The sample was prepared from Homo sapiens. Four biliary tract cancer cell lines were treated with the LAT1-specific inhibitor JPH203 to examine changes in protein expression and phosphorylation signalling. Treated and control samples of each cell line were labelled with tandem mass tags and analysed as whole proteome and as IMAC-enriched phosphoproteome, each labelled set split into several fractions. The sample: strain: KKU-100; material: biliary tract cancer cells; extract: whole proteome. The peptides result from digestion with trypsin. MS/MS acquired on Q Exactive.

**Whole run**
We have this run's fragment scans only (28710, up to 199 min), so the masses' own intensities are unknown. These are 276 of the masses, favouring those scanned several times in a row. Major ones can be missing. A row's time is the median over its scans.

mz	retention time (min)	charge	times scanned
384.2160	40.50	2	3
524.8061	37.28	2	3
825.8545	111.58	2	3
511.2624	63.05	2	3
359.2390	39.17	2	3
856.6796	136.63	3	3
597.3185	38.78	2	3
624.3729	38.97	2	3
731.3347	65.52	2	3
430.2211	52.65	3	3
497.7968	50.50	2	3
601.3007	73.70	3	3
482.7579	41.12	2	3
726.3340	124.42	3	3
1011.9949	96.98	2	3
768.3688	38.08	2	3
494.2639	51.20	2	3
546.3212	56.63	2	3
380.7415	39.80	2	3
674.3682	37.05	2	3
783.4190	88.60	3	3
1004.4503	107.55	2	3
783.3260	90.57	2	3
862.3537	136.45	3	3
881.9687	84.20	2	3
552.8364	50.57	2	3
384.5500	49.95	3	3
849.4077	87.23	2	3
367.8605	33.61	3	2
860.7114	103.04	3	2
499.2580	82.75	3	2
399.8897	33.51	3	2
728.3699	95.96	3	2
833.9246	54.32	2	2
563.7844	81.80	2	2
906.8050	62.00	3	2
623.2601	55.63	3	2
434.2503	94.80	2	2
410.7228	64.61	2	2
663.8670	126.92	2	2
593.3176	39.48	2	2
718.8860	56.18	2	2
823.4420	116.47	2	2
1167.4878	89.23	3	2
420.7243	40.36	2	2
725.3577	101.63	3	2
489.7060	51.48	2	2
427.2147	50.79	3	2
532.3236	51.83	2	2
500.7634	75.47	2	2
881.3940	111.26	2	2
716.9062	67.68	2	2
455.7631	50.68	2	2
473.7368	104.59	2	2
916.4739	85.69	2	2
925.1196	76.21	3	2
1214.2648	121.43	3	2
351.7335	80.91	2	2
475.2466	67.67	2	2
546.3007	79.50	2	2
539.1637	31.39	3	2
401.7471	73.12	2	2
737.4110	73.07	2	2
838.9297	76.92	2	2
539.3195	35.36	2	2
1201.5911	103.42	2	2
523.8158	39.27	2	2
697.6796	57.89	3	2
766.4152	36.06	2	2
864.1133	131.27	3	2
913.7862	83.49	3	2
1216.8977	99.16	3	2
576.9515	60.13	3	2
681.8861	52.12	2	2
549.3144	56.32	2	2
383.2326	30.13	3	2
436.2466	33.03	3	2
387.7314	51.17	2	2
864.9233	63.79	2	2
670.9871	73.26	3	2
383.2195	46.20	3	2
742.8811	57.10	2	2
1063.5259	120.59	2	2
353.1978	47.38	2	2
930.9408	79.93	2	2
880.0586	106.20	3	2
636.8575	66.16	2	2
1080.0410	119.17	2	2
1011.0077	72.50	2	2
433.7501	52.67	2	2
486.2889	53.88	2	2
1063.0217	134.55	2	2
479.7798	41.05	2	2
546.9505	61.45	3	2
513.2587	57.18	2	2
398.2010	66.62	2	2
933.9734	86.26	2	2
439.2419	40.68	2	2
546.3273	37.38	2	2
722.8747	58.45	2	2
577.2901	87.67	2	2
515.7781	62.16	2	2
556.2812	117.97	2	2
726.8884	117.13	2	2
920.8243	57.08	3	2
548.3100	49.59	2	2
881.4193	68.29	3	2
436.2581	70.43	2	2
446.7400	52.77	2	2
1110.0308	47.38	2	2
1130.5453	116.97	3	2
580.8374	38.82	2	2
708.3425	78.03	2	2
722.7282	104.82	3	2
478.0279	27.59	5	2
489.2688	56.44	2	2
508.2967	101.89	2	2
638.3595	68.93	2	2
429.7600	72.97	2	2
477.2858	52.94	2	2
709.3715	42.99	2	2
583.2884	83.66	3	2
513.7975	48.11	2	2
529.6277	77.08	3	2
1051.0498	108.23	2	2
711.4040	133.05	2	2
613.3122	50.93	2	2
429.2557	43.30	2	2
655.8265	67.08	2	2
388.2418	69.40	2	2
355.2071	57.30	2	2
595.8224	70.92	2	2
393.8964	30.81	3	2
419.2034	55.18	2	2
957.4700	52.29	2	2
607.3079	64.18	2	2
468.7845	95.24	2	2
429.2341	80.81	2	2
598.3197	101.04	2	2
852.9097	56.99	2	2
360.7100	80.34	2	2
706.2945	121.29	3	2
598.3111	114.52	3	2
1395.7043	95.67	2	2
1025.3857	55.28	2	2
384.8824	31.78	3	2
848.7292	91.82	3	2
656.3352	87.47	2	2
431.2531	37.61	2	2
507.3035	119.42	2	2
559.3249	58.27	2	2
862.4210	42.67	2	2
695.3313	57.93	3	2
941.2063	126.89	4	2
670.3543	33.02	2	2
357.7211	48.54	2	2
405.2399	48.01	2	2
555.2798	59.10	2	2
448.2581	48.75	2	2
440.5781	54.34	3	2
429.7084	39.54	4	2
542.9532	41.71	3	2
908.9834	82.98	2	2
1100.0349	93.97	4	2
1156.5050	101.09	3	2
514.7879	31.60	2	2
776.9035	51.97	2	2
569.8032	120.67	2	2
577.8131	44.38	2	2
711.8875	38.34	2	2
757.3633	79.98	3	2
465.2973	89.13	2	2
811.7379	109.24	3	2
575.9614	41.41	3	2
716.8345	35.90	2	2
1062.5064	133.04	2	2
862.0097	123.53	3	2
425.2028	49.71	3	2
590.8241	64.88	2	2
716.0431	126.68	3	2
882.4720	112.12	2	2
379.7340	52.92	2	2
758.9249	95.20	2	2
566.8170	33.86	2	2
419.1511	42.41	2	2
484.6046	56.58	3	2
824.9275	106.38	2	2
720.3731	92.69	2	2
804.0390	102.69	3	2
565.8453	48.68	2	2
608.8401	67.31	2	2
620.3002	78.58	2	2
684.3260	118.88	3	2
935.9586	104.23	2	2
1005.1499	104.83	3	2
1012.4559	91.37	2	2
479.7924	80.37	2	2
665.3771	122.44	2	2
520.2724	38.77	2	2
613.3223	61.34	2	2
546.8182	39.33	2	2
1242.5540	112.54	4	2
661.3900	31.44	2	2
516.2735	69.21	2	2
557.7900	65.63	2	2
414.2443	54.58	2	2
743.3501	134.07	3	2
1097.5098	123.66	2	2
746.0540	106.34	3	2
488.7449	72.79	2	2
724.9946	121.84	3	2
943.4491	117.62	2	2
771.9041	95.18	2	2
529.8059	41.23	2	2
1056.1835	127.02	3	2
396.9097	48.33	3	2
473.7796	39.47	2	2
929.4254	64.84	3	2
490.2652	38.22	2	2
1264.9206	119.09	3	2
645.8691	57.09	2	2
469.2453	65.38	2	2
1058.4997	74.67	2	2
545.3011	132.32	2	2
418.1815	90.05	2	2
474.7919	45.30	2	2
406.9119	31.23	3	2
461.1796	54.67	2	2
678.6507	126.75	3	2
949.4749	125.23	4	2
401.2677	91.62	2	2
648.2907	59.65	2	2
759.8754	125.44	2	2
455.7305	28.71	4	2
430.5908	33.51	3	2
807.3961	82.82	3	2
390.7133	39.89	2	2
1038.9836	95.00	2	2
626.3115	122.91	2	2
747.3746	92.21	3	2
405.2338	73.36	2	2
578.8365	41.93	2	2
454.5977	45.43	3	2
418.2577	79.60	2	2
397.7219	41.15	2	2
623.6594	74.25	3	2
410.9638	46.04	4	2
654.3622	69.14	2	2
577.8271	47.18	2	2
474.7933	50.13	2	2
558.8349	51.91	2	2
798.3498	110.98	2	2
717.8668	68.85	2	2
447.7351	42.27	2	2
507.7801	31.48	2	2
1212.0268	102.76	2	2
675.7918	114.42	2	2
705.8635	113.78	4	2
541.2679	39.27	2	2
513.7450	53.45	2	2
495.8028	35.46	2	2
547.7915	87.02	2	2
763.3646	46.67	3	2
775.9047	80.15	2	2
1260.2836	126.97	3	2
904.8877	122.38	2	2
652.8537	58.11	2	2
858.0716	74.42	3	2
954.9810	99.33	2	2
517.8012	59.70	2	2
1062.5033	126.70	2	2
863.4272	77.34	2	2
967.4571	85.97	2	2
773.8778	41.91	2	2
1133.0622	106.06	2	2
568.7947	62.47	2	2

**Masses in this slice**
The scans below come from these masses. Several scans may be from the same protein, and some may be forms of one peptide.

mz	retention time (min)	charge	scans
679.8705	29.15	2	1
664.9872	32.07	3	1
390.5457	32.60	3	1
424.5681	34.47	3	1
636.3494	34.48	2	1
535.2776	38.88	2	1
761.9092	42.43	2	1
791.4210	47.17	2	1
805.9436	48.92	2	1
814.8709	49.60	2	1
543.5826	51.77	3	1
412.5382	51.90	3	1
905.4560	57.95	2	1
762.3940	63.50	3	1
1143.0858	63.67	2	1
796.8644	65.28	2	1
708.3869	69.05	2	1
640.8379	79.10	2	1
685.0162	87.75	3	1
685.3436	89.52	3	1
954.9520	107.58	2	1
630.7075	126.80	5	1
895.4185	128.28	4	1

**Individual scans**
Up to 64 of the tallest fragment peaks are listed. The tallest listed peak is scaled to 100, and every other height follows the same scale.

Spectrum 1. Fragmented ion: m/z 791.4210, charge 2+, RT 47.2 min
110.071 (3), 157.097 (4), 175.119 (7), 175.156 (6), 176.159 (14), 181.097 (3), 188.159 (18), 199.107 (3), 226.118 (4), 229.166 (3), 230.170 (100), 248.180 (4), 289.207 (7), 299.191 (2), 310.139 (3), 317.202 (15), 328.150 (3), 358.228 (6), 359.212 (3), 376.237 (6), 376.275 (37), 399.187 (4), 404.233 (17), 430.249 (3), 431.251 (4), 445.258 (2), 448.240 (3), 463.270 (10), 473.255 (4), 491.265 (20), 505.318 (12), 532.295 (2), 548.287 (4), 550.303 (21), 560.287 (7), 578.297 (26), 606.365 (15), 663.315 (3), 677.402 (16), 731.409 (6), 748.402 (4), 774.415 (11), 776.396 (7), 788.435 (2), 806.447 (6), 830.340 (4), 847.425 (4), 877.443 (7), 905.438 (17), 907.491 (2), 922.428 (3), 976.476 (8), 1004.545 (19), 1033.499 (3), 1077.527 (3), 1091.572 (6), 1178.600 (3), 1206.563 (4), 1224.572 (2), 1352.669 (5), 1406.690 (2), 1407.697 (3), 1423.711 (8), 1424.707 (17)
Fragment ions:
| m/z | ion |
|---|---|
| 376.275 | y1 +K(tmt) |
| 505.318 | y2 +E |
| 606.365 | y3 +T |
| 677.402 | y4 +A |
| 806.447 | y5 +E |
| 907.491 | y6 +T |
| 1004.545 | y7 +P |
| 1091.572 | y8 +S |
| 1178.600 | y9 +S |
| 317.202 | b1 +(tmt)-S |
| 404.233 | b2 +S |
| 491.265 | b3 +S |
| 578.297 | b4 +S |
| 776.396 | b6 +PT |
| 905.438 | b7 +E |
| 976.476 | b8 +A |
| 1077.527 | b9 +T |
| 1206.563 | b10 +E |
| 788.435 | y5-H2O |
| 473.255 | b3-H2O |
| 560.287 | b4-H2O |
| 289.207 | a1 |
| 376.237 | a2 |
| 463.270 | a3 |
| 550.303 | a4 |
| 748.402 | a6 |
| 877.443 | a7 |
| 181.097 | int PT-H2O |
| 199.107 | int PT |
| 310.139 | int PTE-H2O |
| 328.150 | int PTE |
| 399.187 | int PTEA |
| 230.170 | intact tag |
Plausible peptides:
  (tmt)-SSSSPTEATEK(tmt) (0.99)
Source protein: C-type mannose receptor 2 (MRC2, Q9UBG0)

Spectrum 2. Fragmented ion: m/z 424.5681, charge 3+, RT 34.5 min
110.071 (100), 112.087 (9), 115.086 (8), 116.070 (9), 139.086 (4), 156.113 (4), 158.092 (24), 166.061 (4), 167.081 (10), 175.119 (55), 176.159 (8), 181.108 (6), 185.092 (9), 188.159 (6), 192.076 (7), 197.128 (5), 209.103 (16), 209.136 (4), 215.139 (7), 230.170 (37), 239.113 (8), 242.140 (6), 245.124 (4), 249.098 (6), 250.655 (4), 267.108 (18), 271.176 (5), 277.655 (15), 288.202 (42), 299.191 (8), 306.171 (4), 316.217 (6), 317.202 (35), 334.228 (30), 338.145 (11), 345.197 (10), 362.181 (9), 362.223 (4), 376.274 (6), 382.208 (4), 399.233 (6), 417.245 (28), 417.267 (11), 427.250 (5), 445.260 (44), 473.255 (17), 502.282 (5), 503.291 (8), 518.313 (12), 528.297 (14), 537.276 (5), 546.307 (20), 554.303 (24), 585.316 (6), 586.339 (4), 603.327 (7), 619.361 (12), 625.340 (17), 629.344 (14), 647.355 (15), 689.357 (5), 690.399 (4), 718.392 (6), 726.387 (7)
Fragment ions:
| m/z | ion |
|---|---|
| 175.119 | y1 +R |
| 288.202 | y2 +L |
| 417.245 | y3 +E |
| 554.303 | y4 +H |
| 277.655 | y4^2 |
| 625.340 | y5 +A |
| 726.387 | y6 +T |
| 317.202 | b1 +(tmt)-S |
| 445.260 | b2 +Q |
| 546.307 | b3 +T |
| 647.355 | b4 +T |
| 718.392 | b5 +A |
| 158.092 | y1-NH3 |
| 271.176 | y2-NH3 |
| 399.233 | y3-H2O |
| 537.276 | y4-NH3 |
| 427.250 | b2-H2O |
| 528.297 | b3-H2O |
| 629.344 | b4-H2O |
| 417.267 | a2 |
| 518.313 | a3 |
| 619.361 | a4 |
| 690.399 | a5 |
| 181.108 | int AH-CO |
| 209.103 | int AH |
| 239.113 | int HE-CO |
| 249.098 | int HE-H2O |
| 267.108 | int HE |
| 338.145 | int AHE |
| 110.071 | imm. H |
| 112.087 | imm. R-NH3 |
| 230.170 | intact tag |
Plausible peptides:
  (tmt)-SQTTAHELR (0.99)
Source protein: Phospholipase D1 (PLD1, Q13393)

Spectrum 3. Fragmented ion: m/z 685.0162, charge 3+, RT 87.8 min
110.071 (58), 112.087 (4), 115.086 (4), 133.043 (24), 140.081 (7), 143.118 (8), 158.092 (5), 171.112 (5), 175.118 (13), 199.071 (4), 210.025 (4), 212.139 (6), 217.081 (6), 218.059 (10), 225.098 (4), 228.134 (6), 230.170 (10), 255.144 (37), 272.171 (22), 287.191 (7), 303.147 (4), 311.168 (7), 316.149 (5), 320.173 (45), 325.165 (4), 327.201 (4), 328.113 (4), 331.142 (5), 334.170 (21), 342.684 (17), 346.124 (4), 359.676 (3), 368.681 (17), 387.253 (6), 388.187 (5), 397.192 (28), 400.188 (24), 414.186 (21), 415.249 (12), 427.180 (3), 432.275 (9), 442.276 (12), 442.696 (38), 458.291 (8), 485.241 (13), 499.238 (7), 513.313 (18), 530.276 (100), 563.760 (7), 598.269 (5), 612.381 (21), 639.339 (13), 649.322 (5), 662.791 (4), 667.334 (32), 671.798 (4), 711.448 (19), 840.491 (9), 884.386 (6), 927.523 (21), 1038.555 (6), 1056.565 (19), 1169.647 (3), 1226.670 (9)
Fragment ions:
| m/z | ion |
|---|---|
| 175.118 | y1 +R |
| 272.171 | y2 +P |
| 442.276 | y4 +GI |
| 513.313 | y5 +A |
| 612.381 | y6 +V |
| 711.448 | y7 +V |
| 840.491 | y8 +E |
| 927.523 | y9 +S |
| 1056.565 | y10 +E |
| 1169.647 | y11 +I |
| 1226.670 | y12 +G |
| 287.191 | b1 +(tmt)-G |
| 415.249 | b2 +Q |
| 530.276 | b3 +D |
| 667.334 | b4 +H |
| 334.170 | b4^2 |
| 414.186 | b5^2 +C(cam) |
| 884.386 | b6 +G |
| 442.696 | b6^2 |
| 499.238 | b7^2 +I |
| 563.760 | b8^2 +E |
| 671.798 | b10^2 +SE |
| 158.092 | y1-NH3 |
| 255.144 | y2-NH3 |
| 1038.555 | y10-H2O |
| 649.322 | b4-H2O |
| 325.165 | b4-H2O^2 |
| 598.269 | b9-H2O^2 |
| 662.791 | b10-H2O^2 |
| 387.253 | a2 |
| 639.339 | a4 |
| 143.118 | int GI-CO |
| 171.112 | int GI |
| 199.071 | int ES-H2O |
| 217.081 | int ES |
| 218.059 | int C(cam)G |
| 228.134 | int VAG |
| 316.149 | int SEV |
| 327.201 | int VVAG |
| 328.113 | int ESE-H2O |
| 331.142 | int C(cam)GI |
| 346.124 | int ESE |
| 110.071 | imm. H |
| 112.087 | imm. R-NH3 |
| 133.043 | imm. C(cam) |
| 230.170 | intact tag |
Plausible peptides:
  (tmt)-GQDHC(cam)GIESEVVAGIPR (0.99)
Source protein: Cathepsin B (CTSB, P07858)

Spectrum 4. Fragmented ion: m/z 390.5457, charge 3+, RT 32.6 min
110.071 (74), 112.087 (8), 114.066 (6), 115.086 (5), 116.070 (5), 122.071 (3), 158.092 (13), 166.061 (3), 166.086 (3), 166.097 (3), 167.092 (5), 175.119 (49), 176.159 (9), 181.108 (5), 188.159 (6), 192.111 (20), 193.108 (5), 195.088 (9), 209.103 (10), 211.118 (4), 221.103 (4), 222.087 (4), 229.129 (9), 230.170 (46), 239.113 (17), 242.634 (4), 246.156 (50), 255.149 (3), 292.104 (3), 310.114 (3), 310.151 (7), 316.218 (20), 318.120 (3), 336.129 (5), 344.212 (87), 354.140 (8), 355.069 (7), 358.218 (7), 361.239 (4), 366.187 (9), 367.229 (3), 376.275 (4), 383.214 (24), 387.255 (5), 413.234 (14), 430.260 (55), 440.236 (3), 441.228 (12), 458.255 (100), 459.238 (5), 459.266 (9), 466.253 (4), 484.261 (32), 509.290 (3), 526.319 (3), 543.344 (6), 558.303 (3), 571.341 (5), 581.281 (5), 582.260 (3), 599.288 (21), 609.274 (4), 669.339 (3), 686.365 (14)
Fragment ions:
| m/z | ion |
|---|---|
| 175.119 | y1 +R |
| 246.156 | y2 +A |
| 383.214 | y3 +H |
| 192.111 | y3^2 |
| 484.261 | y4 +T |
| 242.634 | y4^2 |
| 599.288 | y5 +D |
| 344.212 | b1 +(tmt)-N |
| 458.255 | b2 +N |
| 571.341 | b3 +I |
| 686.365 | b4 +D |
| 158.092 | y1-NH3 |
| 229.129 | y2-NH3 |
| 366.187 | y3-NH3 |
| 466.253 | y4-H2O |
| 581.281 | y5-H2O |
| 582.260 | y5-NH3 |
| 441.228 | b2-NH3 |
| 669.339 | b4-NH3 |
| 316.218 | a1 |
| 430.260 | a2 |
| 543.344 | a3 |
| 181.108 | int HA-CO |
| 209.103 | int HA |
| 211.118 | int TH-CO |
| 221.103 | int TH-H2O |
| 239.113 | int TH |
| 310.151 | int THA |
| 336.129 | int DTH-H2O |
| 354.140 | int DTH |
| 110.071 | imm. H |
| 112.087 | imm. R-NH3 |
| 230.170 | intact tag |
Plausible peptides:
  (tmt)-NNIDTHAR (0.99)
Source protein: Nardilysin (NRDC, O43847)

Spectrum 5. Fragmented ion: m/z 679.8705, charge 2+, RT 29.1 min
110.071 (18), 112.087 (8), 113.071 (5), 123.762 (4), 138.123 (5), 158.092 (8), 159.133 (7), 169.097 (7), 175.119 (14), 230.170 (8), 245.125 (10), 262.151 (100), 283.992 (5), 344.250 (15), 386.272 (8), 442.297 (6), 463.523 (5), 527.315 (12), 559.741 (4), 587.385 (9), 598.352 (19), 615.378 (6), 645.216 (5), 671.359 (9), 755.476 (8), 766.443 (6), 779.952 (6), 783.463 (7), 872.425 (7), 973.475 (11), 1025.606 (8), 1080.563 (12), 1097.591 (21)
Fragment ions:
| m/z | ion |
|---|---|
| 175.119 | y1 +R |
| 262.151 | y2 +S |
| 872.425 | y9 |
| 973.475 | y10 +T |
| 386.272 | b1 +(tmt)-R |
| 615.378 | b4 +TGA |
| 783.463 | b6 +PA |
| 1097.591 | b9 +QAD |
| 158.092 | y1-NH3 |
| 245.125 | y2-NH3 |
| 527.315 | b3-NH3 |
| 598.352 | b4-NH3 |
| 766.443 | b6-NH3 |
| 1080.563 | b9-NH3 |
| 587.385 | a4 |
| 755.476 | a6 |
| 671.359 | prec-NH3^2 |
| 169.097 | int AP |
| 112.087 | imm. R-NH3 |
| 230.170 | intact tag |
Plausible peptides:
  (tmt)-RTGAPAQADSR (0.99)
Source protein: Transcription factor BTF3 (BTF3, P20290)

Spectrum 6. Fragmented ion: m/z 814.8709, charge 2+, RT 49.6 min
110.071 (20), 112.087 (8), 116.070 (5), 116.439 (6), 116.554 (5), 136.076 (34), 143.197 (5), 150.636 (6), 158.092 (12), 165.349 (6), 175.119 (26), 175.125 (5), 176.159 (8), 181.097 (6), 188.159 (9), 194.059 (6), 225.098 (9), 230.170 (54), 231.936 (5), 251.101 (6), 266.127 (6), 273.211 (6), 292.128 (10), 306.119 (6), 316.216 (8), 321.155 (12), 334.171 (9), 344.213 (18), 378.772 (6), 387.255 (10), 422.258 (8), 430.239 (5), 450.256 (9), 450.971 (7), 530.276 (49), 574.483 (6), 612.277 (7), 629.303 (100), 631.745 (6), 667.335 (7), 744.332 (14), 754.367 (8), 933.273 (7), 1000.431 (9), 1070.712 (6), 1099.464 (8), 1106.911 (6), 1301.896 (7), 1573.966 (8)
Fragment ions:
| m/z | ion |
|---|---|
| 175.119 | y1 +R |
| 629.303 | y4 +YQY |
| 744.332 | y5 +N(deam) |
| 1099.464 | y8 +HSM |
| 344.213 | b1 +(tmt)-N |
| 530.276 | b3 +AD |
| 667.335 | b4 +H |
| 754.367 | b5 +S |
| 1000.431 | b7 +MN(deam) |
| 158.092 | y1-NH3 |
| 321.155 | y2-NH3 |
| 612.277 | y4-NH3 |
| 316.216 | a1 |
| 387.255 | a2 |
| 225.098 | int HS |
| 292.128 | int YQ |
| 110.071 | imm. H |
| 112.087 | imm. R-NH3 |
| 136.076 | imm. Y |
| 230.170 | intact tag |
Plausible peptides:
  (tmt)-NADHSMN(deam)YQYR (0.99)
Source protein: Interleukin enhancer-binding factor 3 (ILF3, Q12906)

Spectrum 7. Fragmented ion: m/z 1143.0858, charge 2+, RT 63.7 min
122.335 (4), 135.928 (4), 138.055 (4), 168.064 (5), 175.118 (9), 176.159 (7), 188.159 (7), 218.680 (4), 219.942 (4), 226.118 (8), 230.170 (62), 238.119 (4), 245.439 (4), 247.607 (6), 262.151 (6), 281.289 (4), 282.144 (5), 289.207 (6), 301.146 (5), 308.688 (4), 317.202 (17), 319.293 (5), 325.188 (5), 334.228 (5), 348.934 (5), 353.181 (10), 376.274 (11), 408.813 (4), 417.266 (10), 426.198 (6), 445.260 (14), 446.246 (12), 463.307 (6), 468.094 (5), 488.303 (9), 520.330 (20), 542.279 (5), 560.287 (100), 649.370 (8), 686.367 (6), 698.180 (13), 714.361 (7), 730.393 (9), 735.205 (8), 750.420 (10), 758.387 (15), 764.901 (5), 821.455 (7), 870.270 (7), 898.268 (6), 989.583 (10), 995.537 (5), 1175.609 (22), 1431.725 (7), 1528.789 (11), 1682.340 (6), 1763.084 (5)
Fragment ions:
| m/z | ion |
|---|---|
| 376.274 | y1 +K(tmt) |
| 463.307 | y2 +S |
| 520.330 | y3 +G |
| 649.370 | y4 +E |
| 750.420 | y5 +T |
| 821.455 | y6 +A |
| 1175.609 | y9 +PQE |
| 317.202 | b1 +(tmt)-S |
| 445.260 | b2 +Q |
| 560.287 | b3 +D |
| 758.387 | b5 +PT |
| 542.279 | b3-H2O |
| 289.207 | a1 |
| 417.266 | a2 |
| 730.393 | a5 |
| 226.118 | int PQ |
| 282.144 | int PPS |
| 353.181 | int PPSA |
| 426.198 | int APQE |
| 230.170 | intact tag |
Plausible peptides:
  (tmt)-SQDPTPPSAPQEATEGSK(tmt) (0.99)
Source protein: Serine/threonine-protein phosphatase 6 regulatory subunit 1 (PPP6R1, Q9UPN7)

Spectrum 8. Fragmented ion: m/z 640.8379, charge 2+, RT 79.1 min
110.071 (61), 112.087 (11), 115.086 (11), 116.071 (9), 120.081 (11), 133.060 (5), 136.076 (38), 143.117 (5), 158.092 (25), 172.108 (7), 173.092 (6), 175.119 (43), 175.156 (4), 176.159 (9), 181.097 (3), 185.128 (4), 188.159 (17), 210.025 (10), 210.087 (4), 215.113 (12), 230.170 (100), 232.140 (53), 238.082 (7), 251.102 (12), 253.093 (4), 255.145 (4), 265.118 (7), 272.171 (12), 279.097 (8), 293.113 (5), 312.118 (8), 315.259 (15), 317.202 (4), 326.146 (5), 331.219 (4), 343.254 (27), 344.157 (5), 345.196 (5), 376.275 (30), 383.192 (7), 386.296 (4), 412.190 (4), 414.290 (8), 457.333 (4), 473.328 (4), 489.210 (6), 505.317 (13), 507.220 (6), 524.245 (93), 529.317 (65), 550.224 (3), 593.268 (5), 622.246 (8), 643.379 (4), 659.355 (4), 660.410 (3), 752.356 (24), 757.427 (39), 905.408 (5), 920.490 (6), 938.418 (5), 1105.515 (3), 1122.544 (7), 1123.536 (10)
Fragment ions:
| m/z | ion |
|---|---|
| 175.119 | y1 +R |
| 232.140 | y2 +G |
| 524.245 | y4 +YE |
| 752.356 | y6 +IN(deam) |
| 938.418 | y8 +AD |
| 343.254 | b1 +(tmt)-L |
| 414.290 | b2 +A |
| 529.317 | b3 +D |
| 757.427 | b5 +IN(deam) |
| 920.490 | b6 +Y |
| 158.092 | y1-NH3 |
| 215.113 | y2-NH3 |
| 344.157 | y3-NH3 |
| 507.220 | y4-NH3 |
| 622.246 | y5-NH3 |
| 315.259 | a1 |
| 386.296 | a2 |
| 251.102 | int N(deam)Y-CO |
| 265.118 | int YE-CO |
| 279.097 | int N(deam)Y |
| 293.113 | int YE |
| 112.087 | imm. R-NH3 |
| 136.076 | imm. Y |
| 230.170 | intact tag |
Plausible peptides:
  (tmt)-LADIN(deam)YEGR (0.99)
Source protein: Nuclear pore complex protein Nup98-Nup96 (NUP98, P52948)

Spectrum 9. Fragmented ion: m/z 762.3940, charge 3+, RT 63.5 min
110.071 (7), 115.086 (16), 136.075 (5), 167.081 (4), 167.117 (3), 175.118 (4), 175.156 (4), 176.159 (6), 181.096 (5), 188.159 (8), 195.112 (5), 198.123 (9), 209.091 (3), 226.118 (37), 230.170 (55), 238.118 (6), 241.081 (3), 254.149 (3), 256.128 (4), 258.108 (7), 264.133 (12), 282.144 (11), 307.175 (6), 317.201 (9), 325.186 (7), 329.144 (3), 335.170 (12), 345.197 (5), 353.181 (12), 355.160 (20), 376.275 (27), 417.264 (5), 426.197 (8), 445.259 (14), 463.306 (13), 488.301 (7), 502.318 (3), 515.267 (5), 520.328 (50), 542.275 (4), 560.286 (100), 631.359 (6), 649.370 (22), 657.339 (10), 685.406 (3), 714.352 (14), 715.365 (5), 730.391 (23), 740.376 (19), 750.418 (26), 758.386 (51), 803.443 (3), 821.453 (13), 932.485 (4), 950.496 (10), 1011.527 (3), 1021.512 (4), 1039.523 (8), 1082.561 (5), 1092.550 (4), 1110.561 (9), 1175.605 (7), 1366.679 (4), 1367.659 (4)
Same neutral mass as scan 7, in a different charge state and at about the same time. The peaks in common include that scan's b5, y1, y2, y3, y4, y5, y6 and y9.
Fragment ions:
| m/z | ion |
|---|---|
| 376.275 | y1 +K(tmt) |
| 463.306 | y2 +S |
| 520.328 | y3 +G |
| 649.370 | y4 +E |
| 325.186 | y4^2 |
| 750.418 | y5 +T |
| 821.453 | y6 +A |
| 950.496 | y7 +E |
| 1175.605 | y9 +PQ |
| 317.201 | b1 +(tmt)-S |
| 445.259 | b2 +Q |
| 560.286 | b3 +D |
| 657.339 | b4 +P |
| 758.386 | b5 +T |
| 1039.523 | b8 +PPS |
| 1110.561 | b9 +A |
| 502.318 | y3-H2O |
| 631.359 | y4-H2O |
| 803.443 | y6-H2O |
| 932.485 | y7-H2O |
| 542.275 | b3-H2O |
| 740.376 | b5-H2O |
| 1021.512 | b8-H2O |
| 1092.550 | b9-H2O |
| 417.264 | a2 |
| 730.391 | a5 |
| 1011.527 | a8 |
| 1082.561 | a9 |
| 167.117 | int PP-CO |
| 195.112 | int PP |
| 198.123 | int PQ-CO |
| 226.118 | int PQ |
| 238.118 | int PSA-H2O |
| 256.128 | int PSA |
| 258.108 | int QE |
| 264.133 | int PPS-H2O |
| 282.144 | int PPS |
| 329.144 | int QEA |
| 353.181 | int PPSA |
| 355.160 | int PQE |
| 426.197 | int APQE |
| 230.170 | intact tag |
Plausible peptides:
  (tmt)-SQDPTPPSAPQEATEGSK(tmt) (0.99)
Source protein: Serine/threonine-protein phosphatase 6 regulatory subunit 1 (PPP6R1, Q9UPN7)

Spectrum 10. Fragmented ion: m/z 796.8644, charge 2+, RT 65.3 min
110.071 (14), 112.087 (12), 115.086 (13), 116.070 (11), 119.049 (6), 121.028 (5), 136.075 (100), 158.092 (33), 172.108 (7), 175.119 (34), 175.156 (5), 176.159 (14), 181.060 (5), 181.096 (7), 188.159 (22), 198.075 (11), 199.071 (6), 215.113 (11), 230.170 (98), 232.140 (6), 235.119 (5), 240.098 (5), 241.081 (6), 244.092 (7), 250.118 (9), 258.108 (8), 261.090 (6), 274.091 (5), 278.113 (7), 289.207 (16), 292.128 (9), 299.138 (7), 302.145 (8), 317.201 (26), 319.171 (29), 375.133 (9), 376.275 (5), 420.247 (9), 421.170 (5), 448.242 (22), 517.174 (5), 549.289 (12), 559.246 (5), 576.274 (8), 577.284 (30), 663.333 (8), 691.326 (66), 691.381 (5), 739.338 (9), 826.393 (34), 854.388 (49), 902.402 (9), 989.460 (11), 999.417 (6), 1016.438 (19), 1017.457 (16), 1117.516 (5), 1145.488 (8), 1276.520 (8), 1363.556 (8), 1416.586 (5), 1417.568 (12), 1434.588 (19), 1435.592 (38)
Fragment ions:
| m/z | ion |
|---|---|
| 175.119 | y1 +R |
| 232.140 | y2 +G |
| 319.171 | y3 +S |
| 576.274 | y5 +QE |
| 739.338 | y6 +Y |
| 902.402 | y7 +Y |
| 1016.438 | y8 +N |
| 1145.488 | y9 +E |
| 1276.520 | y10 +M |
| 317.201 | b1 +(tmt)-S |
| 448.242 | b2 +M |
| 577.284 | b3 +E |
| 691.326 | b4 +N |
| 854.388 | b5 +Y |
| 1017.457 | b6 +Y |
| 158.092 | y1-NH3 |
| 215.113 | y2-NH3 |
| 302.145 | y3-NH3 |
| 559.246 | y5-NH3 |
| 999.417 | y8-NH3 |
| 289.207 | a1 |
| 420.247 | a2 |
| 549.289 | a3 |
| 663.333 | a4 |
| 826.393 | a5 |
| 989.460 | a6 |
| 240.098 | int QE-H2O |
| 244.092 | int EN |
| 250.118 | int NY-CO |
| 258.108 | int QE |
| 261.090 | int ME |
| 278.113 | int NY |
| 292.128 | int YQ |
| 375.133 | int MEN |
| 421.170 | int YQE |
| 112.087 | imm. R-NH3 |
| 136.075 | imm. Y |
| 230.170 | intact tag |
Plausible peptides:
  (tmt)-SMENYYQESGR (0.99)
Source protein: ATP-dependent DNA helicase Q1 (RECQL, P46063)

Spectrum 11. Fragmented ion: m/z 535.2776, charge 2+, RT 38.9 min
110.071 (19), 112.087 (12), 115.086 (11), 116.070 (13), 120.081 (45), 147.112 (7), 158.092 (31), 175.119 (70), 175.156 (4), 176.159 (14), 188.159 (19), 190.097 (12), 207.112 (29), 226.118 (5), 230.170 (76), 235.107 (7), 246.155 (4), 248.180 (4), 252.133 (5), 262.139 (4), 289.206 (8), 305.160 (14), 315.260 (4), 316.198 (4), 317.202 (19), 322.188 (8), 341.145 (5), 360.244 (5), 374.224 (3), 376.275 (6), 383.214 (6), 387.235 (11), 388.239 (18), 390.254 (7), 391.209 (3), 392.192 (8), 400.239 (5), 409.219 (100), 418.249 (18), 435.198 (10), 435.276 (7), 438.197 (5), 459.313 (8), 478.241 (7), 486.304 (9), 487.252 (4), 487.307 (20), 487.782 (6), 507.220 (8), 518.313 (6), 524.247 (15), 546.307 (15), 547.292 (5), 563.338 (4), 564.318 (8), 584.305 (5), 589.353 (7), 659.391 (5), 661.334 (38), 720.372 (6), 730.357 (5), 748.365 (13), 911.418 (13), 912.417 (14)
Fragment ions:
| m/z | ion |
|---|---|
| 175.119 | y1 +R |
| 322.188 | y2 +F |
| 409.219 | y3 +S |
| 524.247 | y4 +N(deam) |
| 317.202 | b1 +(tmt)-S |
| 418.249 | b2 +T |
| 546.307 | b3 +Q |
| 661.334 | b4 +N(deam) |
| 748.365 | b5 +S |
| 158.092 | y1-NH3 |
| 305.160 | y2-NH3 |
| 391.209 | y3-H2O |
| 392.192 | y3-NH3 |
| 507.220 | y4-NH3 |
| 400.239 | b2-H2O |
| 730.357 | b5-H2O |
| 289.206 | a1 |
| 390.254 | a2 |
| 518.313 | a3 |
| 720.372 | a5 |
| 207.112 | int SF-CO |
| 235.107 | int SF |
| 112.087 | imm. R-NH3 |
| 120.081 | imm. F |
| 230.170 | intact tag |
Plausible peptides:
  (tmt)-STQN(deam)SFR (0.99)
Source protein: ATP-dependent DNA helicase Q1 (RECQL, P46063)

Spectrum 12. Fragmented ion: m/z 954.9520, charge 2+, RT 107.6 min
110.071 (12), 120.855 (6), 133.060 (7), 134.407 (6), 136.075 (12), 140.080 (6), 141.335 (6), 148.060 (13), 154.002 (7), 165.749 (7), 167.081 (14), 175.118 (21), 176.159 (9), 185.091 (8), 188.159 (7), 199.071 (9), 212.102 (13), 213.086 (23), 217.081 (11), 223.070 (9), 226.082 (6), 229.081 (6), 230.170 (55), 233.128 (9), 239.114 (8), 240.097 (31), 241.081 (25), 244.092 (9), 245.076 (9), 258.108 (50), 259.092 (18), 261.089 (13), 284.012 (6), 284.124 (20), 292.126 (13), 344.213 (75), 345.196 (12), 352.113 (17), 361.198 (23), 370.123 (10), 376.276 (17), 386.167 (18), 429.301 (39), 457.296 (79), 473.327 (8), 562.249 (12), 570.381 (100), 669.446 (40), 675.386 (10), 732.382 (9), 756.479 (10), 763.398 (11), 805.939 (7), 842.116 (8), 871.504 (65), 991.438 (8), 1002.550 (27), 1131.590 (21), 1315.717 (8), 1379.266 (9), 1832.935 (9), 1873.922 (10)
Fragment ions:
| m/z | ion |
|---|---|
| 148.060 | y1 +E |
| 344.213 | b1 +(tmt)-N |
| 457.296 | b2 +I |
| 570.381 | b3 +L |
| 669.446 | b4 +V |
| 756.479 | b5 +S |
| 871.504 | b6 +D |
| 1002.550 | b7 +M |
| 1131.590 | b8 +E |
| 258.108 | y2-H2O |
| 259.092 | y2-NH3 |
| 386.167 | y3-H2O |
| 429.301 | a2 |
| 226.082 | int NE-H2O |
| 244.092 | int NE |
| 261.089 | int ME |
| 230.170 | intact tag |
Plausible peptides:
  (tmt)-NILVSDMEMNEQQE (0.99)
Source protein: C-type mannose receptor 2 (MRC2, Q9UBG0)

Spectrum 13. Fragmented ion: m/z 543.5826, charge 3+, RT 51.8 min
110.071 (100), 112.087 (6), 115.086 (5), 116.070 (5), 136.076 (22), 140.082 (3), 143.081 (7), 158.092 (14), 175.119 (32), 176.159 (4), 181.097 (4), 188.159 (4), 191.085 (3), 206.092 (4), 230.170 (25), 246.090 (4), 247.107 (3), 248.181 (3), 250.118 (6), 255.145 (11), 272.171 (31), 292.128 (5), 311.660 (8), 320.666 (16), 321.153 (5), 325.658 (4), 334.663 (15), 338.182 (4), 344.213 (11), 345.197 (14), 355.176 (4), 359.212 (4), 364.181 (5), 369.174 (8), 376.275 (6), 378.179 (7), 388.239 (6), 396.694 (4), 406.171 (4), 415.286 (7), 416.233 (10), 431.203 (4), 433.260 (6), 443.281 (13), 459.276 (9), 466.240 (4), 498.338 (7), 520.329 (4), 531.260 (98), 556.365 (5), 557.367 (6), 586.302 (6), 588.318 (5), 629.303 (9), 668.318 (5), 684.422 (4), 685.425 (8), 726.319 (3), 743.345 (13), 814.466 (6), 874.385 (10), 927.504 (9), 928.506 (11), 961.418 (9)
Fragment ions:
| m/z | ion |
|---|---|
| 175.119 | y1 +R |
| 338.182 | y2 +Y |
| 466.240 | y3 +Q |
| 629.303 | y4 +Y |
| 743.345 | y5 +N |
| 874.385 | y6 +M |
| 961.418 | y7 +S |
| 345.197 | b1 +(tmt)-N(deam) |
| 416.233 | b2 +A |
| 531.260 | b3 +D |
| 668.318 | b4 +H |
| 334.663 | b4^2 |
| 378.179 | b5^2 +S |
| 158.092 | y1-NH3 |
| 321.153 | y2-NH3 |
| 726.319 | y5-NH3 |
| 325.658 | b4-H2O^2 |
| 369.174 | b5-H2O^2 |
| 388.239 | a2 |
| 246.090 | int MN |
| 292.128 | int YQ |
| 406.171 | int NYQ |
| 110.071 | imm. H |
| 112.087 | imm. R-NH3 |
| 136.076 | imm. Y |
| 230.170 | intact tag |
Plausible peptides:
  (tmt)-N(deam)ADHSMNYQYR (0.98)
Source protein: Interleukin enhancer-binding factor 3 (ILF3, Q12906)

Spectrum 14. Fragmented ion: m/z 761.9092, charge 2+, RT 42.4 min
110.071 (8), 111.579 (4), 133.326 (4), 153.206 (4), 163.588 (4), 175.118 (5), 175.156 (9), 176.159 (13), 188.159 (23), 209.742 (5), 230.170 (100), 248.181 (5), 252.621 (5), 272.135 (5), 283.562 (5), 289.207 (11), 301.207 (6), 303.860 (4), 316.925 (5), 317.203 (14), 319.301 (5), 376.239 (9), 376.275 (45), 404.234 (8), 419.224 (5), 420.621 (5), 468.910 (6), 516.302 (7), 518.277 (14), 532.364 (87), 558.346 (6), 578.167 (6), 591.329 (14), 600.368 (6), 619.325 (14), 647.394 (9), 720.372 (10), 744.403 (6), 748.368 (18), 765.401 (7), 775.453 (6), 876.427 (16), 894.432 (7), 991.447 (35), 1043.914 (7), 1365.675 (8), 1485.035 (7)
Fragment ions:
| m/z | ion |
|---|---|
| 376.275 | y1 +K(tmt) |
| 532.364 | y3 +GV |
| 647.394 | y4 +N(deam) |
| 775.453 | y5 +Q |
| 317.203 | b1 +(tmt)-S |
| 404.234 | b2 +S |
| 518.277 | b3 +N |
| 619.325 | b4 +T |
| 748.368 | b5 +E |
| 876.427 | b6 +Q |
| 991.447 | b7 +N(deam) |
| 289.207 | a1 |
| 376.239 | a2 |
| 591.329 | a4 |
| 720.372 | a5 |
| 230.170 | intact tag |
Plausible peptides:
  (tmt)-SSNTEQN(deam)GVK(tmt) (0.99)
Source protein: Tudor domain-containing protein 3 (TDRD3, Q9H7E2)

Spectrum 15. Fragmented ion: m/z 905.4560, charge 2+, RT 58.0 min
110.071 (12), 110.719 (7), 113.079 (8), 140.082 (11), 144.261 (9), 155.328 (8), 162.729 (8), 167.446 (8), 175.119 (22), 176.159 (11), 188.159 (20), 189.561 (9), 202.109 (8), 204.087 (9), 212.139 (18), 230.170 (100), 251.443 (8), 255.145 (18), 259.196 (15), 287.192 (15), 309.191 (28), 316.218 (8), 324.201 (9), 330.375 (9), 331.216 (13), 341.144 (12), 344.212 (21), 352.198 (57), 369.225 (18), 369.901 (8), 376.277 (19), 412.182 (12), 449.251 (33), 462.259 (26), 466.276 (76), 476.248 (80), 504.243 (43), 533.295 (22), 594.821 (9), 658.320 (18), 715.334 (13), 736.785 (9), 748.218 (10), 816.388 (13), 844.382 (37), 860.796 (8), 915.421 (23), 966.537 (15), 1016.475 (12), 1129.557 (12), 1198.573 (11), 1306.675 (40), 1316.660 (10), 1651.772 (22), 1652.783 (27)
Fragment ions:
| m/z | ion |
|---|---|
| 175.119 | y1 +R |
| 369.225 | y3 +PP |
| 466.276 | y4 +P |
| 966.537 | y9 |
| 1306.675 | y13 |
| 287.192 | b1 +(tmt)-G |
| 344.212 | b2 +G |
| 504.243 | b3 +C(cam) |
| 658.320 | b5 +PG |
| 715.334 | b6 +G |
| 844.382 | b7 +E |
| 915.421 | b8 +A |
| 1016.475 | b9 +T |
| 1129.557 | b10 +L |
| 255.145 | y2-NH3 |
| 352.198 | y3-NH3 |
| 449.251 | y4-NH3 |
| 1198.573 | b11-H2O |
| 259.196 | a1 |
| 316.218 | a2 |
| 476.248 | a3 |
| 816.388 | a7 |
| 341.144 | int PGGE |
| 412.182 | int PGGEA |
| 230.170 | intact tag |
Plausible peptides:
  (tmt)-GGC(cam)PGGEATLSQPPPR (0.99)
Source protein: Transcription factor BTF3 (BTF3, P20290)

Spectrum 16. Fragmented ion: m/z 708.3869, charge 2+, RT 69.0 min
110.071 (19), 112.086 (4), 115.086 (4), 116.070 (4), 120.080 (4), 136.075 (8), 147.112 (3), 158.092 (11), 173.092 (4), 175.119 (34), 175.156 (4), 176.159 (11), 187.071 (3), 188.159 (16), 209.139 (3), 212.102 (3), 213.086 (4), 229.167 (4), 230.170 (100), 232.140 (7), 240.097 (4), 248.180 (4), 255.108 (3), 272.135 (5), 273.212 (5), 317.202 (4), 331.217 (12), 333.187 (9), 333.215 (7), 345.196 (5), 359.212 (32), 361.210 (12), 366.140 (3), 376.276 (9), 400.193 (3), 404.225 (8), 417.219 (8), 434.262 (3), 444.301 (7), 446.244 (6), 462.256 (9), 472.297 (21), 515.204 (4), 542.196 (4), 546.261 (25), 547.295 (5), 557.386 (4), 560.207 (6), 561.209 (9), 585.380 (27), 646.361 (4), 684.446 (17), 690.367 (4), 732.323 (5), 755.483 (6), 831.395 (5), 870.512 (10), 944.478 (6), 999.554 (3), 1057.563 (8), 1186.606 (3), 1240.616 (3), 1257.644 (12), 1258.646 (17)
Fragment ions:
| m/z | ion |
|---|---|
| 175.119 | y1 +R |
| 417.219 | y3 +QN |
| 546.261 | y4 +E |
| 732.323 | y6 +AD |
| 831.395 | y7 +V |
| 944.478 | y8 +L |
| 1057.563 | y9 +I |
| 359.212 | b1 +(tmt)-E |
| 472.297 | b2 +I |
| 585.380 | b3 +L |
| 684.446 | b4 +V |
| 755.483 | b5 +A |
| 870.512 | b6 +D |
| 999.554 | b7 +E |
| 158.092 | y1-NH3 |
| 272.135 | y2-NH3 |
| 400.193 | y3-NH3 |
| 331.217 | a1 |
| 444.301 | a2 |
| 557.386 | a3 |
| 187.071 | int AD |
| 112.086 | imm. R-NH3 |
| 230.170 | intact tag |
Plausible peptides:
  (tmt)-EILVADEQNR (0.99)
Source protein: E3 ubiquitin-protein ligase TRIM56 (TRIM56, Q9BRZ2)

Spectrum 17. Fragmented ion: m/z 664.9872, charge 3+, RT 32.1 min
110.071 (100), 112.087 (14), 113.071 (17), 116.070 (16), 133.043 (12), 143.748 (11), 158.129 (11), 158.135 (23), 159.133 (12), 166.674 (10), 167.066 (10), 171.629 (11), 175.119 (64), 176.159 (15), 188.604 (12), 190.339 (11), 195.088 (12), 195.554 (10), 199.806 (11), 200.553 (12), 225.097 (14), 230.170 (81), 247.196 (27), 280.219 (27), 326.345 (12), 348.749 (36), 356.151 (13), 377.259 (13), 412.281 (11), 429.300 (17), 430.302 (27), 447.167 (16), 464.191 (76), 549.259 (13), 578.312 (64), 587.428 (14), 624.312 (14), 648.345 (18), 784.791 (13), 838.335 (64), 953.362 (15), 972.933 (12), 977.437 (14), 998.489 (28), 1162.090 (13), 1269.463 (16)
Fragment ions:
| m/z | ion |
|---|---|
| 175.119 | y1 +R |
| 464.191 | y3 +C(cam)E |
| 838.335 | y7 |
| 953.362 | y8 +N(deam) |
| 1269.463 | y12 |
| 587.428 | b1 +(tmt)-K(tmt) |
| 578.312 | b7^2 |
| 447.167 | y3-NH3 |
| 648.345 | b9-H2O^2 |
| 195.088 | int HG |
| 110.071 | imm. H |
| 112.087 | imm. R-NH3 |
| 133.043 | imm. C(cam) |
| 230.170 | intact tag |
Plausible peptides:
  (tmt)-K(tmt)HGGSDN(deam)ASTDC(cam)ER (0.85)
Source protein: Nardilysin (NRDC, O43847)

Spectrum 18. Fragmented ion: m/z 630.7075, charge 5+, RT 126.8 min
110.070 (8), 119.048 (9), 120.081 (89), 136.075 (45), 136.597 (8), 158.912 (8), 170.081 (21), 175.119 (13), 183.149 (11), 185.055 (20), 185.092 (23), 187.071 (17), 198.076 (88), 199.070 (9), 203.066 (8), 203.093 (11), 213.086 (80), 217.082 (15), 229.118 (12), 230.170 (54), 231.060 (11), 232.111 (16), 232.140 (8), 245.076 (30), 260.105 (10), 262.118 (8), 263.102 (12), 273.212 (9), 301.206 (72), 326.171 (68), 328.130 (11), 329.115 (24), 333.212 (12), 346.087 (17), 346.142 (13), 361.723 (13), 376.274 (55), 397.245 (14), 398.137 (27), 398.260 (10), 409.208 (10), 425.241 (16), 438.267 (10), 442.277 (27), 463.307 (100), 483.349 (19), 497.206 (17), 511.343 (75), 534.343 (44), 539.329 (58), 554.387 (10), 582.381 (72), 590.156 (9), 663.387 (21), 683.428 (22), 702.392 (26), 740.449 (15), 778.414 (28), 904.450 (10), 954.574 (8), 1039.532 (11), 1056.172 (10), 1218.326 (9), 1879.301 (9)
Fragment ions:
| m/z | ion |
|---|---|
| 376.274 | y1 +K(tmt) |
| 463.307 | y2 +S |
| 534.343 | y3 +A |
| 663.387 | y4 +E |
| 778.414 | y5 +D |
| 1039.532 | y7 +NF |
| 301.206 | b1 +(tmt)-A |
| 398.260 | b2 +P |
| 511.343 | b3 +L |
| 582.381 | b4 +A |
| 683.428 | b5 +T |
| 740.449 | b6 +G |
| 273.212 | a1 |
| 483.349 | a3 |
| 554.387 | a4 |
| 326.171 | int EVP |
| 346.087 | int DDD |
| 425.241 | int VPDL |
| 120.081 | imm. F |
| 230.170 | intact tag |
Plausible peptides:
  (tmt)-APLATGEDDDDEVPDLVENFDEASK(tmt) (0.99)
Source protein: Transcription factor BTF3 (BTF3, P20290)

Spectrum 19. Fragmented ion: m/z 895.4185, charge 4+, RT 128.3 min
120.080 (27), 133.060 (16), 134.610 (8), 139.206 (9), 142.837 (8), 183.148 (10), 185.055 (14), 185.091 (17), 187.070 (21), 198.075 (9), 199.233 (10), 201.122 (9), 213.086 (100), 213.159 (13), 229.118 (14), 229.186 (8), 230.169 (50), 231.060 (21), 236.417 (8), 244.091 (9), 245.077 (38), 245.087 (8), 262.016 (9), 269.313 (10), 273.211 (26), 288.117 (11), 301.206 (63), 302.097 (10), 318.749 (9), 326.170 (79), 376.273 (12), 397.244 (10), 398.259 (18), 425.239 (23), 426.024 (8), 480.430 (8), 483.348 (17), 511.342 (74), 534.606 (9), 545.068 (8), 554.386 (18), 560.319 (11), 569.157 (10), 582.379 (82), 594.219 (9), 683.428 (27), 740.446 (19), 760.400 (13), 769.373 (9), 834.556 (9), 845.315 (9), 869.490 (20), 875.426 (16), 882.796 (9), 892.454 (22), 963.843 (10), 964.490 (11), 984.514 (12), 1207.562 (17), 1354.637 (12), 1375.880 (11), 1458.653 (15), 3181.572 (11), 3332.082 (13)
Relative to scan 18, this peptide measures about 429.14 Da heavier. The peaks in common include scan 18's b1, b2, b3, b4, b5 and b6. Shifted by that mass: scan 18's y2 to 892.454 (y6 here), y5 to 1207.562 (y9 here).
Fragment ions:
| m/z | ion |
|---|---|
| 133.060 | y1 +N |
| 892.454 | y6 |
| 1207.562 | y9 +DEA |
| 1354.637 | y10 +F |
| 301.206 | b1 +(tmt)-A |
| 398.259 | b2 +P |
| 511.342 | b3 +L |
| 582.379 | b4 +A |
| 683.428 | b5 +T |
| 740.446 | b6 +G |
| 869.490 | b7 +E |
| 984.514 | b8 +D |
| 1458.653 | b12 |
| 187.070 | y2-NH3 |
| 875.426 | y6-NH3 |
| 273.211 | a1 |
| 483.348 | a3 |
| 554.386 | a4 |
| 185.091 | int PD-CO |
| 201.122 | int EV-CO |
| 213.086 | int PD |
| 213.159 | int LV |
| 229.118 | int EV |
| 231.060 | int DD |
| 244.091 | int EN |
| 245.077 | int ED |
| 288.117 | int TGE |
| 302.097 | int GED |
| 326.170 | int EVP |
| 425.239 | int VPDL |
| 560.319 | int SK(tmt)N(deam) |
| 120.080 | imm. F |
| 230.169 | intact tag |
Plausible peptides:
  (tmt)-APLATGEDDDDEVPDLVENFDEASK(tmt)N(deam)EAN (0.85)
Source protein: Transcription factor BTF3 (BTF3, P20290)

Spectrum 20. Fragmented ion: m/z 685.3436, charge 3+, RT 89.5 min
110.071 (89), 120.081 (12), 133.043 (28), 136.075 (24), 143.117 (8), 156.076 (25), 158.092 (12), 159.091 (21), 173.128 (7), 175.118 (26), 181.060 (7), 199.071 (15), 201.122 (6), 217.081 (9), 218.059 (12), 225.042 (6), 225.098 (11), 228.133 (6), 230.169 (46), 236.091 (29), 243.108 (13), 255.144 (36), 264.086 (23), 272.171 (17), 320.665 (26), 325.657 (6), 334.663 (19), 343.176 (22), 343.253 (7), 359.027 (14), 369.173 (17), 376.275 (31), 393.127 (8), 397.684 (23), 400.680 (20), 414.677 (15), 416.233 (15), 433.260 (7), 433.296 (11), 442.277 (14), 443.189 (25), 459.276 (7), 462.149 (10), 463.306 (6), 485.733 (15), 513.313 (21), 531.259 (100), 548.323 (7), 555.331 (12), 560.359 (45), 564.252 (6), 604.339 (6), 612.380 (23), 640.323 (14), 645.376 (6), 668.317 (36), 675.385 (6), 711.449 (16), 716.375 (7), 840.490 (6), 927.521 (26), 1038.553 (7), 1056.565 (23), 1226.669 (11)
Against scan 3, this peptide measures about 0.98 Da heavier. The peaks in common include scan 3's y4, y5, y6, y7, y8, y9, y10 and y12. Moved by the same mass, divided by the ion's charge: scan 3's b2 to 416.233, b3 to 531.259, b4 to 668.317, b4^2 to 334.663, b5^2 to 414.677.
Fragment ions:
| m/z | ion |
|---|---|
| 175.118 | y1 +R |
| 272.171 | y2 +P |
| 442.277 | y4 +GI |
| 513.313 | y5 +A |
| 612.380 | y6 +V |
| 711.449 | y7 +V |
| 840.490 | y8 +E |
| 927.521 | y9 +S |
| 1056.565 | y10 +E |
| 1226.669 | y12 +GI |
| 416.233 | b2 +(tmt)-GQ(deam) |
| 531.259 | b3 +D |
| 668.317 | b4 +H |
| 334.663 | b4^2 |
| 414.677 | b5^2 +C(cam) |
| 443.189 | b6^2 +G |
| 564.252 | b8^2 +IE |
| 158.092 | y1-NH3 |
| 255.144 | y2-NH3 |
| 1038.553 | y10-H2O |
| 325.657 | b4-H2O^2 |
| 640.323 | a4 |
| 199.071 | int ES-H2O |
| 217.081 | int ES |
| 218.059 | int C(cam)G |
| 228.133 | int VAG |
| 110.071 | imm. H |
| 133.043 | imm. C(cam) |
| 230.169 | intact tag |
Plausible peptides:
  (tmt)-GQ(deam)DHC(cam)GIESEVVAGIPR (0.98)
Source protein: Cathepsin B (CTSB, P07858)

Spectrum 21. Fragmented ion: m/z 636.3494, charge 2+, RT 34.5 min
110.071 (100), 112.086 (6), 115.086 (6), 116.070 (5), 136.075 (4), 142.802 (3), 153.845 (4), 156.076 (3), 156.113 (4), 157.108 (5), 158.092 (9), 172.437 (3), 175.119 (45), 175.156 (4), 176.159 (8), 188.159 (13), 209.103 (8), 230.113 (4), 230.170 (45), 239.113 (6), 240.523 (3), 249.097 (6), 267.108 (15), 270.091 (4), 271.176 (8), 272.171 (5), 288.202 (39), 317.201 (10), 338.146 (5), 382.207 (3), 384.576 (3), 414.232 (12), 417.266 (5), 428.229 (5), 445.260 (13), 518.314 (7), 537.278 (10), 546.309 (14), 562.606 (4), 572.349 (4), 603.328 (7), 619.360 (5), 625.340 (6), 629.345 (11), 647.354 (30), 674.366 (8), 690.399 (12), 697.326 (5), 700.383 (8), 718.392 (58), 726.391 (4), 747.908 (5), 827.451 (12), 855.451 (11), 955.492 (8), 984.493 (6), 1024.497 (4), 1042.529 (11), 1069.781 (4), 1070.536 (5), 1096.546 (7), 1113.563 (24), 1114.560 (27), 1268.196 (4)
The same neutral mass as scan 2, at another charge and at about the same time. Recurring here: scan 2's b2, b3, b4, b5, y1, y2, y5 and y6.
Fragment ions:
| m/z | ion |
|---|---|
| 175.119 | y1 +R |
| 288.202 | y2 +L |
| 625.340 | y5 +AHE |
| 726.391 | y6 +T |
| 955.492 | y8 +QT |
| 317.201 | b1 +(tmt)-S |
| 445.260 | b2 +Q |
| 546.309 | b3 +T |
| 647.354 | b4 +T |
| 718.392 | b5 +A |
| 855.451 | b6 +H |
| 428.229 | b6^2 |
| 984.493 | b7 +E |
| 157.108 | y1-H2O |
| 158.092 | y1-NH3 |
| 271.176 | y2-NH3 |
| 537.278 | y4-NH3 |
| 629.345 | b4-H2O |
| 700.383 | b5-H2O |
| 417.266 | a2 |
| 518.314 | a3 |
| 619.360 | a4 |
| 690.399 | a5 |
| 827.451 | a6 |
| 209.103 | int AH |
| 230.113 | int QT |
| 239.113 | int HE-CO |
| 249.097 | int HE-H2O |
| 267.108 | int HE |
| 338.146 | int AHE |
| 110.071 | imm. H |
| 112.086 | imm. R-NH3 |
| 230.170 | intact tag |
Plausible peptides:
  (tmt)-SQTTAHELR (0.99)
Source protein: Phospholipase D1 (PLD1, Q13393)

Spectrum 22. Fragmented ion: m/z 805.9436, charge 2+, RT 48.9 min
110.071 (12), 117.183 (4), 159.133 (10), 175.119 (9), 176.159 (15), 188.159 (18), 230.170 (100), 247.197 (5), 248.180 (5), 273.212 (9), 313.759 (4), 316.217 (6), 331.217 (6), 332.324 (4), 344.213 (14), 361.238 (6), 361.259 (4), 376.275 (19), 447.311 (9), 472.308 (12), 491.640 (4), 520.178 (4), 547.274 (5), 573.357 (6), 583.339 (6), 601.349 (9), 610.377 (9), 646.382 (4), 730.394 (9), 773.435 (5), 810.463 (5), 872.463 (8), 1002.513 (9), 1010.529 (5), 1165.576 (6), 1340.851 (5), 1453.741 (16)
Fragment ions:
| m/z | ion |
|---|---|
| 376.275 | y1 +K(tmt) |
| 447.311 | y2 +A |
| 610.377 | y3 +Y |
| 810.463 | y5 +AE |
| 1010.529 | y7 +EA |
| 472.308 | b2 +NK(tmt) |
| 601.349 | b3 +E |
| 730.394 | b4 +E |
| 872.463 | b6 +AA |
| 583.339 | b3-H2O |
| 573.357 | a3 |
| 230.170 | intact tag |
Plausible peptides:
  NK(tmt)EEAAEYAK(tmt) (0.99)
Source protein: Small ribosomal subunit protein eS6 (RPS6, P62753)

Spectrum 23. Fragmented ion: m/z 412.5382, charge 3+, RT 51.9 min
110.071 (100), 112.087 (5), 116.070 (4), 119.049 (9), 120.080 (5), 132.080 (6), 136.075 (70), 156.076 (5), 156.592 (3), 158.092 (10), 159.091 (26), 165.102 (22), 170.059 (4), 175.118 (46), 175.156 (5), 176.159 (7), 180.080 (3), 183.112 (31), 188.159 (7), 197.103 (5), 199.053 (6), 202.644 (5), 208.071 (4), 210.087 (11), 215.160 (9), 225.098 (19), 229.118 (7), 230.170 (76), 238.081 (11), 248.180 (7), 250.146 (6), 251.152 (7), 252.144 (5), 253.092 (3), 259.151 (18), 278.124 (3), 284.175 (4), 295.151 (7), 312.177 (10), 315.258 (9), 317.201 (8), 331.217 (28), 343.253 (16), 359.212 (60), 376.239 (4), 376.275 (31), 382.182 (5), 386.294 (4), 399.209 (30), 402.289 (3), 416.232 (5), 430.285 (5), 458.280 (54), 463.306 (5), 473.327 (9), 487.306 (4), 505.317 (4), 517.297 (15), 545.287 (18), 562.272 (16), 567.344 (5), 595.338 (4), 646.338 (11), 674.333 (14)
Fragment ions:
| m/z | ion |
|---|---|
| 175.118 | y1 +R |
| 312.177 | y2 +H |
| 156.592 | y2^2 |
| 399.209 | y3 +S |
| 562.272 | y4 +Y |
| 359.212 | b1 +(tmt)-E |
| 545.287 | b2 +W |
| 674.333 | b3 +E |
| 158.092 | y1-NH3 |
| 295.151 | y2-NH3 |
| 382.182 | y3-NH3 |
| 331.217 | a1 |
| 517.297 | a2 |
| 646.338 | a3 |
| 197.103 | int SH-CO |
| 225.098 | int SH |
| 110.071 | imm. H |
| 112.087 | imm. R-NH3 |
| 136.075 | imm. Y |
| 159.091 | imm. W |
| 230.170 | intact tag |
Plausible peptides:
  (tmt)-EWEYSHR (0.99)
Source protein: Splicing factor Cactin (CACTIN, Q8WUQ7)

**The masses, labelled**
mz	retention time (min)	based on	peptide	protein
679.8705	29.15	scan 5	(tmt)-RTGAPAQADSR	BTF3
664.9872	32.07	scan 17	(tmt)-K(tmt)HGGSDN(deam)ASTDC(cam)ER	NRDC
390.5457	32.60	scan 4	(tmt)-NNIDTHAR	NRDC
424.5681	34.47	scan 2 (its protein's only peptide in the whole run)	(tmt)-SQTTAHELR	PLD1 (rests on one peptide)
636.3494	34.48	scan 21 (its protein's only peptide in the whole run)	(tmt)-SQTTAHELR	PLD1 (rests on one peptide)
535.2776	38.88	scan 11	(tmt)-STQN(deam)SFR	RECQL
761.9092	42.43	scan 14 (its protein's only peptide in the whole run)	(tmt)-SSNTEQN(deam)GVK(tmt)	TDRD3 (rests on one peptide)
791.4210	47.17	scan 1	(tmt)-SSSSPTEATEK(tmt)	MRC2
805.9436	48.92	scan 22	NK(tmt)EEAAEYAK(tmt)	RPS6
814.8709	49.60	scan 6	(tmt)-NADHSMN(deam)YQYR	ILF3
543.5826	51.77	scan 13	(tmt)-N(deam)ADHSMNYQYR	ILF3
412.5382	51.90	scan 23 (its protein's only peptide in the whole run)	(tmt)-EWEYSHR	CACTIN (rests on one peptide)
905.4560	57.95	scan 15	(tmt)-GGC(cam)PGGEATLSQPPPR	BTF3
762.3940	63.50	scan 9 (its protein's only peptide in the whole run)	(tmt)-SQDPTPPSAPQEATEGSK(tmt)	PPP6R1 (rests on one peptide)
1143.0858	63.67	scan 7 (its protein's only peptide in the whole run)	(tmt)-SQDPTPPSAPQEATEGSK(tmt)	PPP6R1 (rests on one peptide)
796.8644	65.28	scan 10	(tmt)-SMENYYQESGR	RECQL
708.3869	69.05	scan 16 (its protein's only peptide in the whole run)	(tmt)-EILVADEQNR	TRIM56 (rests on one peptide)
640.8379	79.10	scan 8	(tmt)-LADIN(deam)YEGR	NUP98
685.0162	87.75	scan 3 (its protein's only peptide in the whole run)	(tmt)-GQDHC(cam)GIESEVVAGIPR	CTSB (rests on one peptide)
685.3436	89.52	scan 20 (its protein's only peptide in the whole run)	(tmt)-GQ(deam)DHC(cam)GIESEVVAGIPR	CTSB (rests on one peptide)
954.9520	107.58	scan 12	(tmt)-NILVSDMEMNEQQE	MRC2
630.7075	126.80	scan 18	(tmt)-APLATGEDDDDEVPDLVENFDEASK(tmt)	BTF3
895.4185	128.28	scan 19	(tmt)-APLATGEDDDDEVPDLVENFDEASK(tmt)N(deam)EAN	BTF3

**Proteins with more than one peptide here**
- Scans 1 and 12: 2 peptides of C-type mannose receptor 2 (MRC2, Q9UBG0). These scans cover residues 1455-1479 of its 1479 residues.
- Scans 4 and 17: 2 peptides of Nardilysin (NRDC, O43847). These scans cover residues 258-271 and 358-365 of its 1151 residues.
- Scans 5, 15, 18 and 19: 4 peptides of Transcription factor BTF3 (BTF3, P20290). These scans cover residues 3-13, 20-35 and 178-206 of its 206 residues.
- Scans 10 and 11: 2 peptides of ATP-dependent DNA helicase Q1 (RECQL, P46063). These scans cover residues 394-404 and 593-599 of its 649 residues.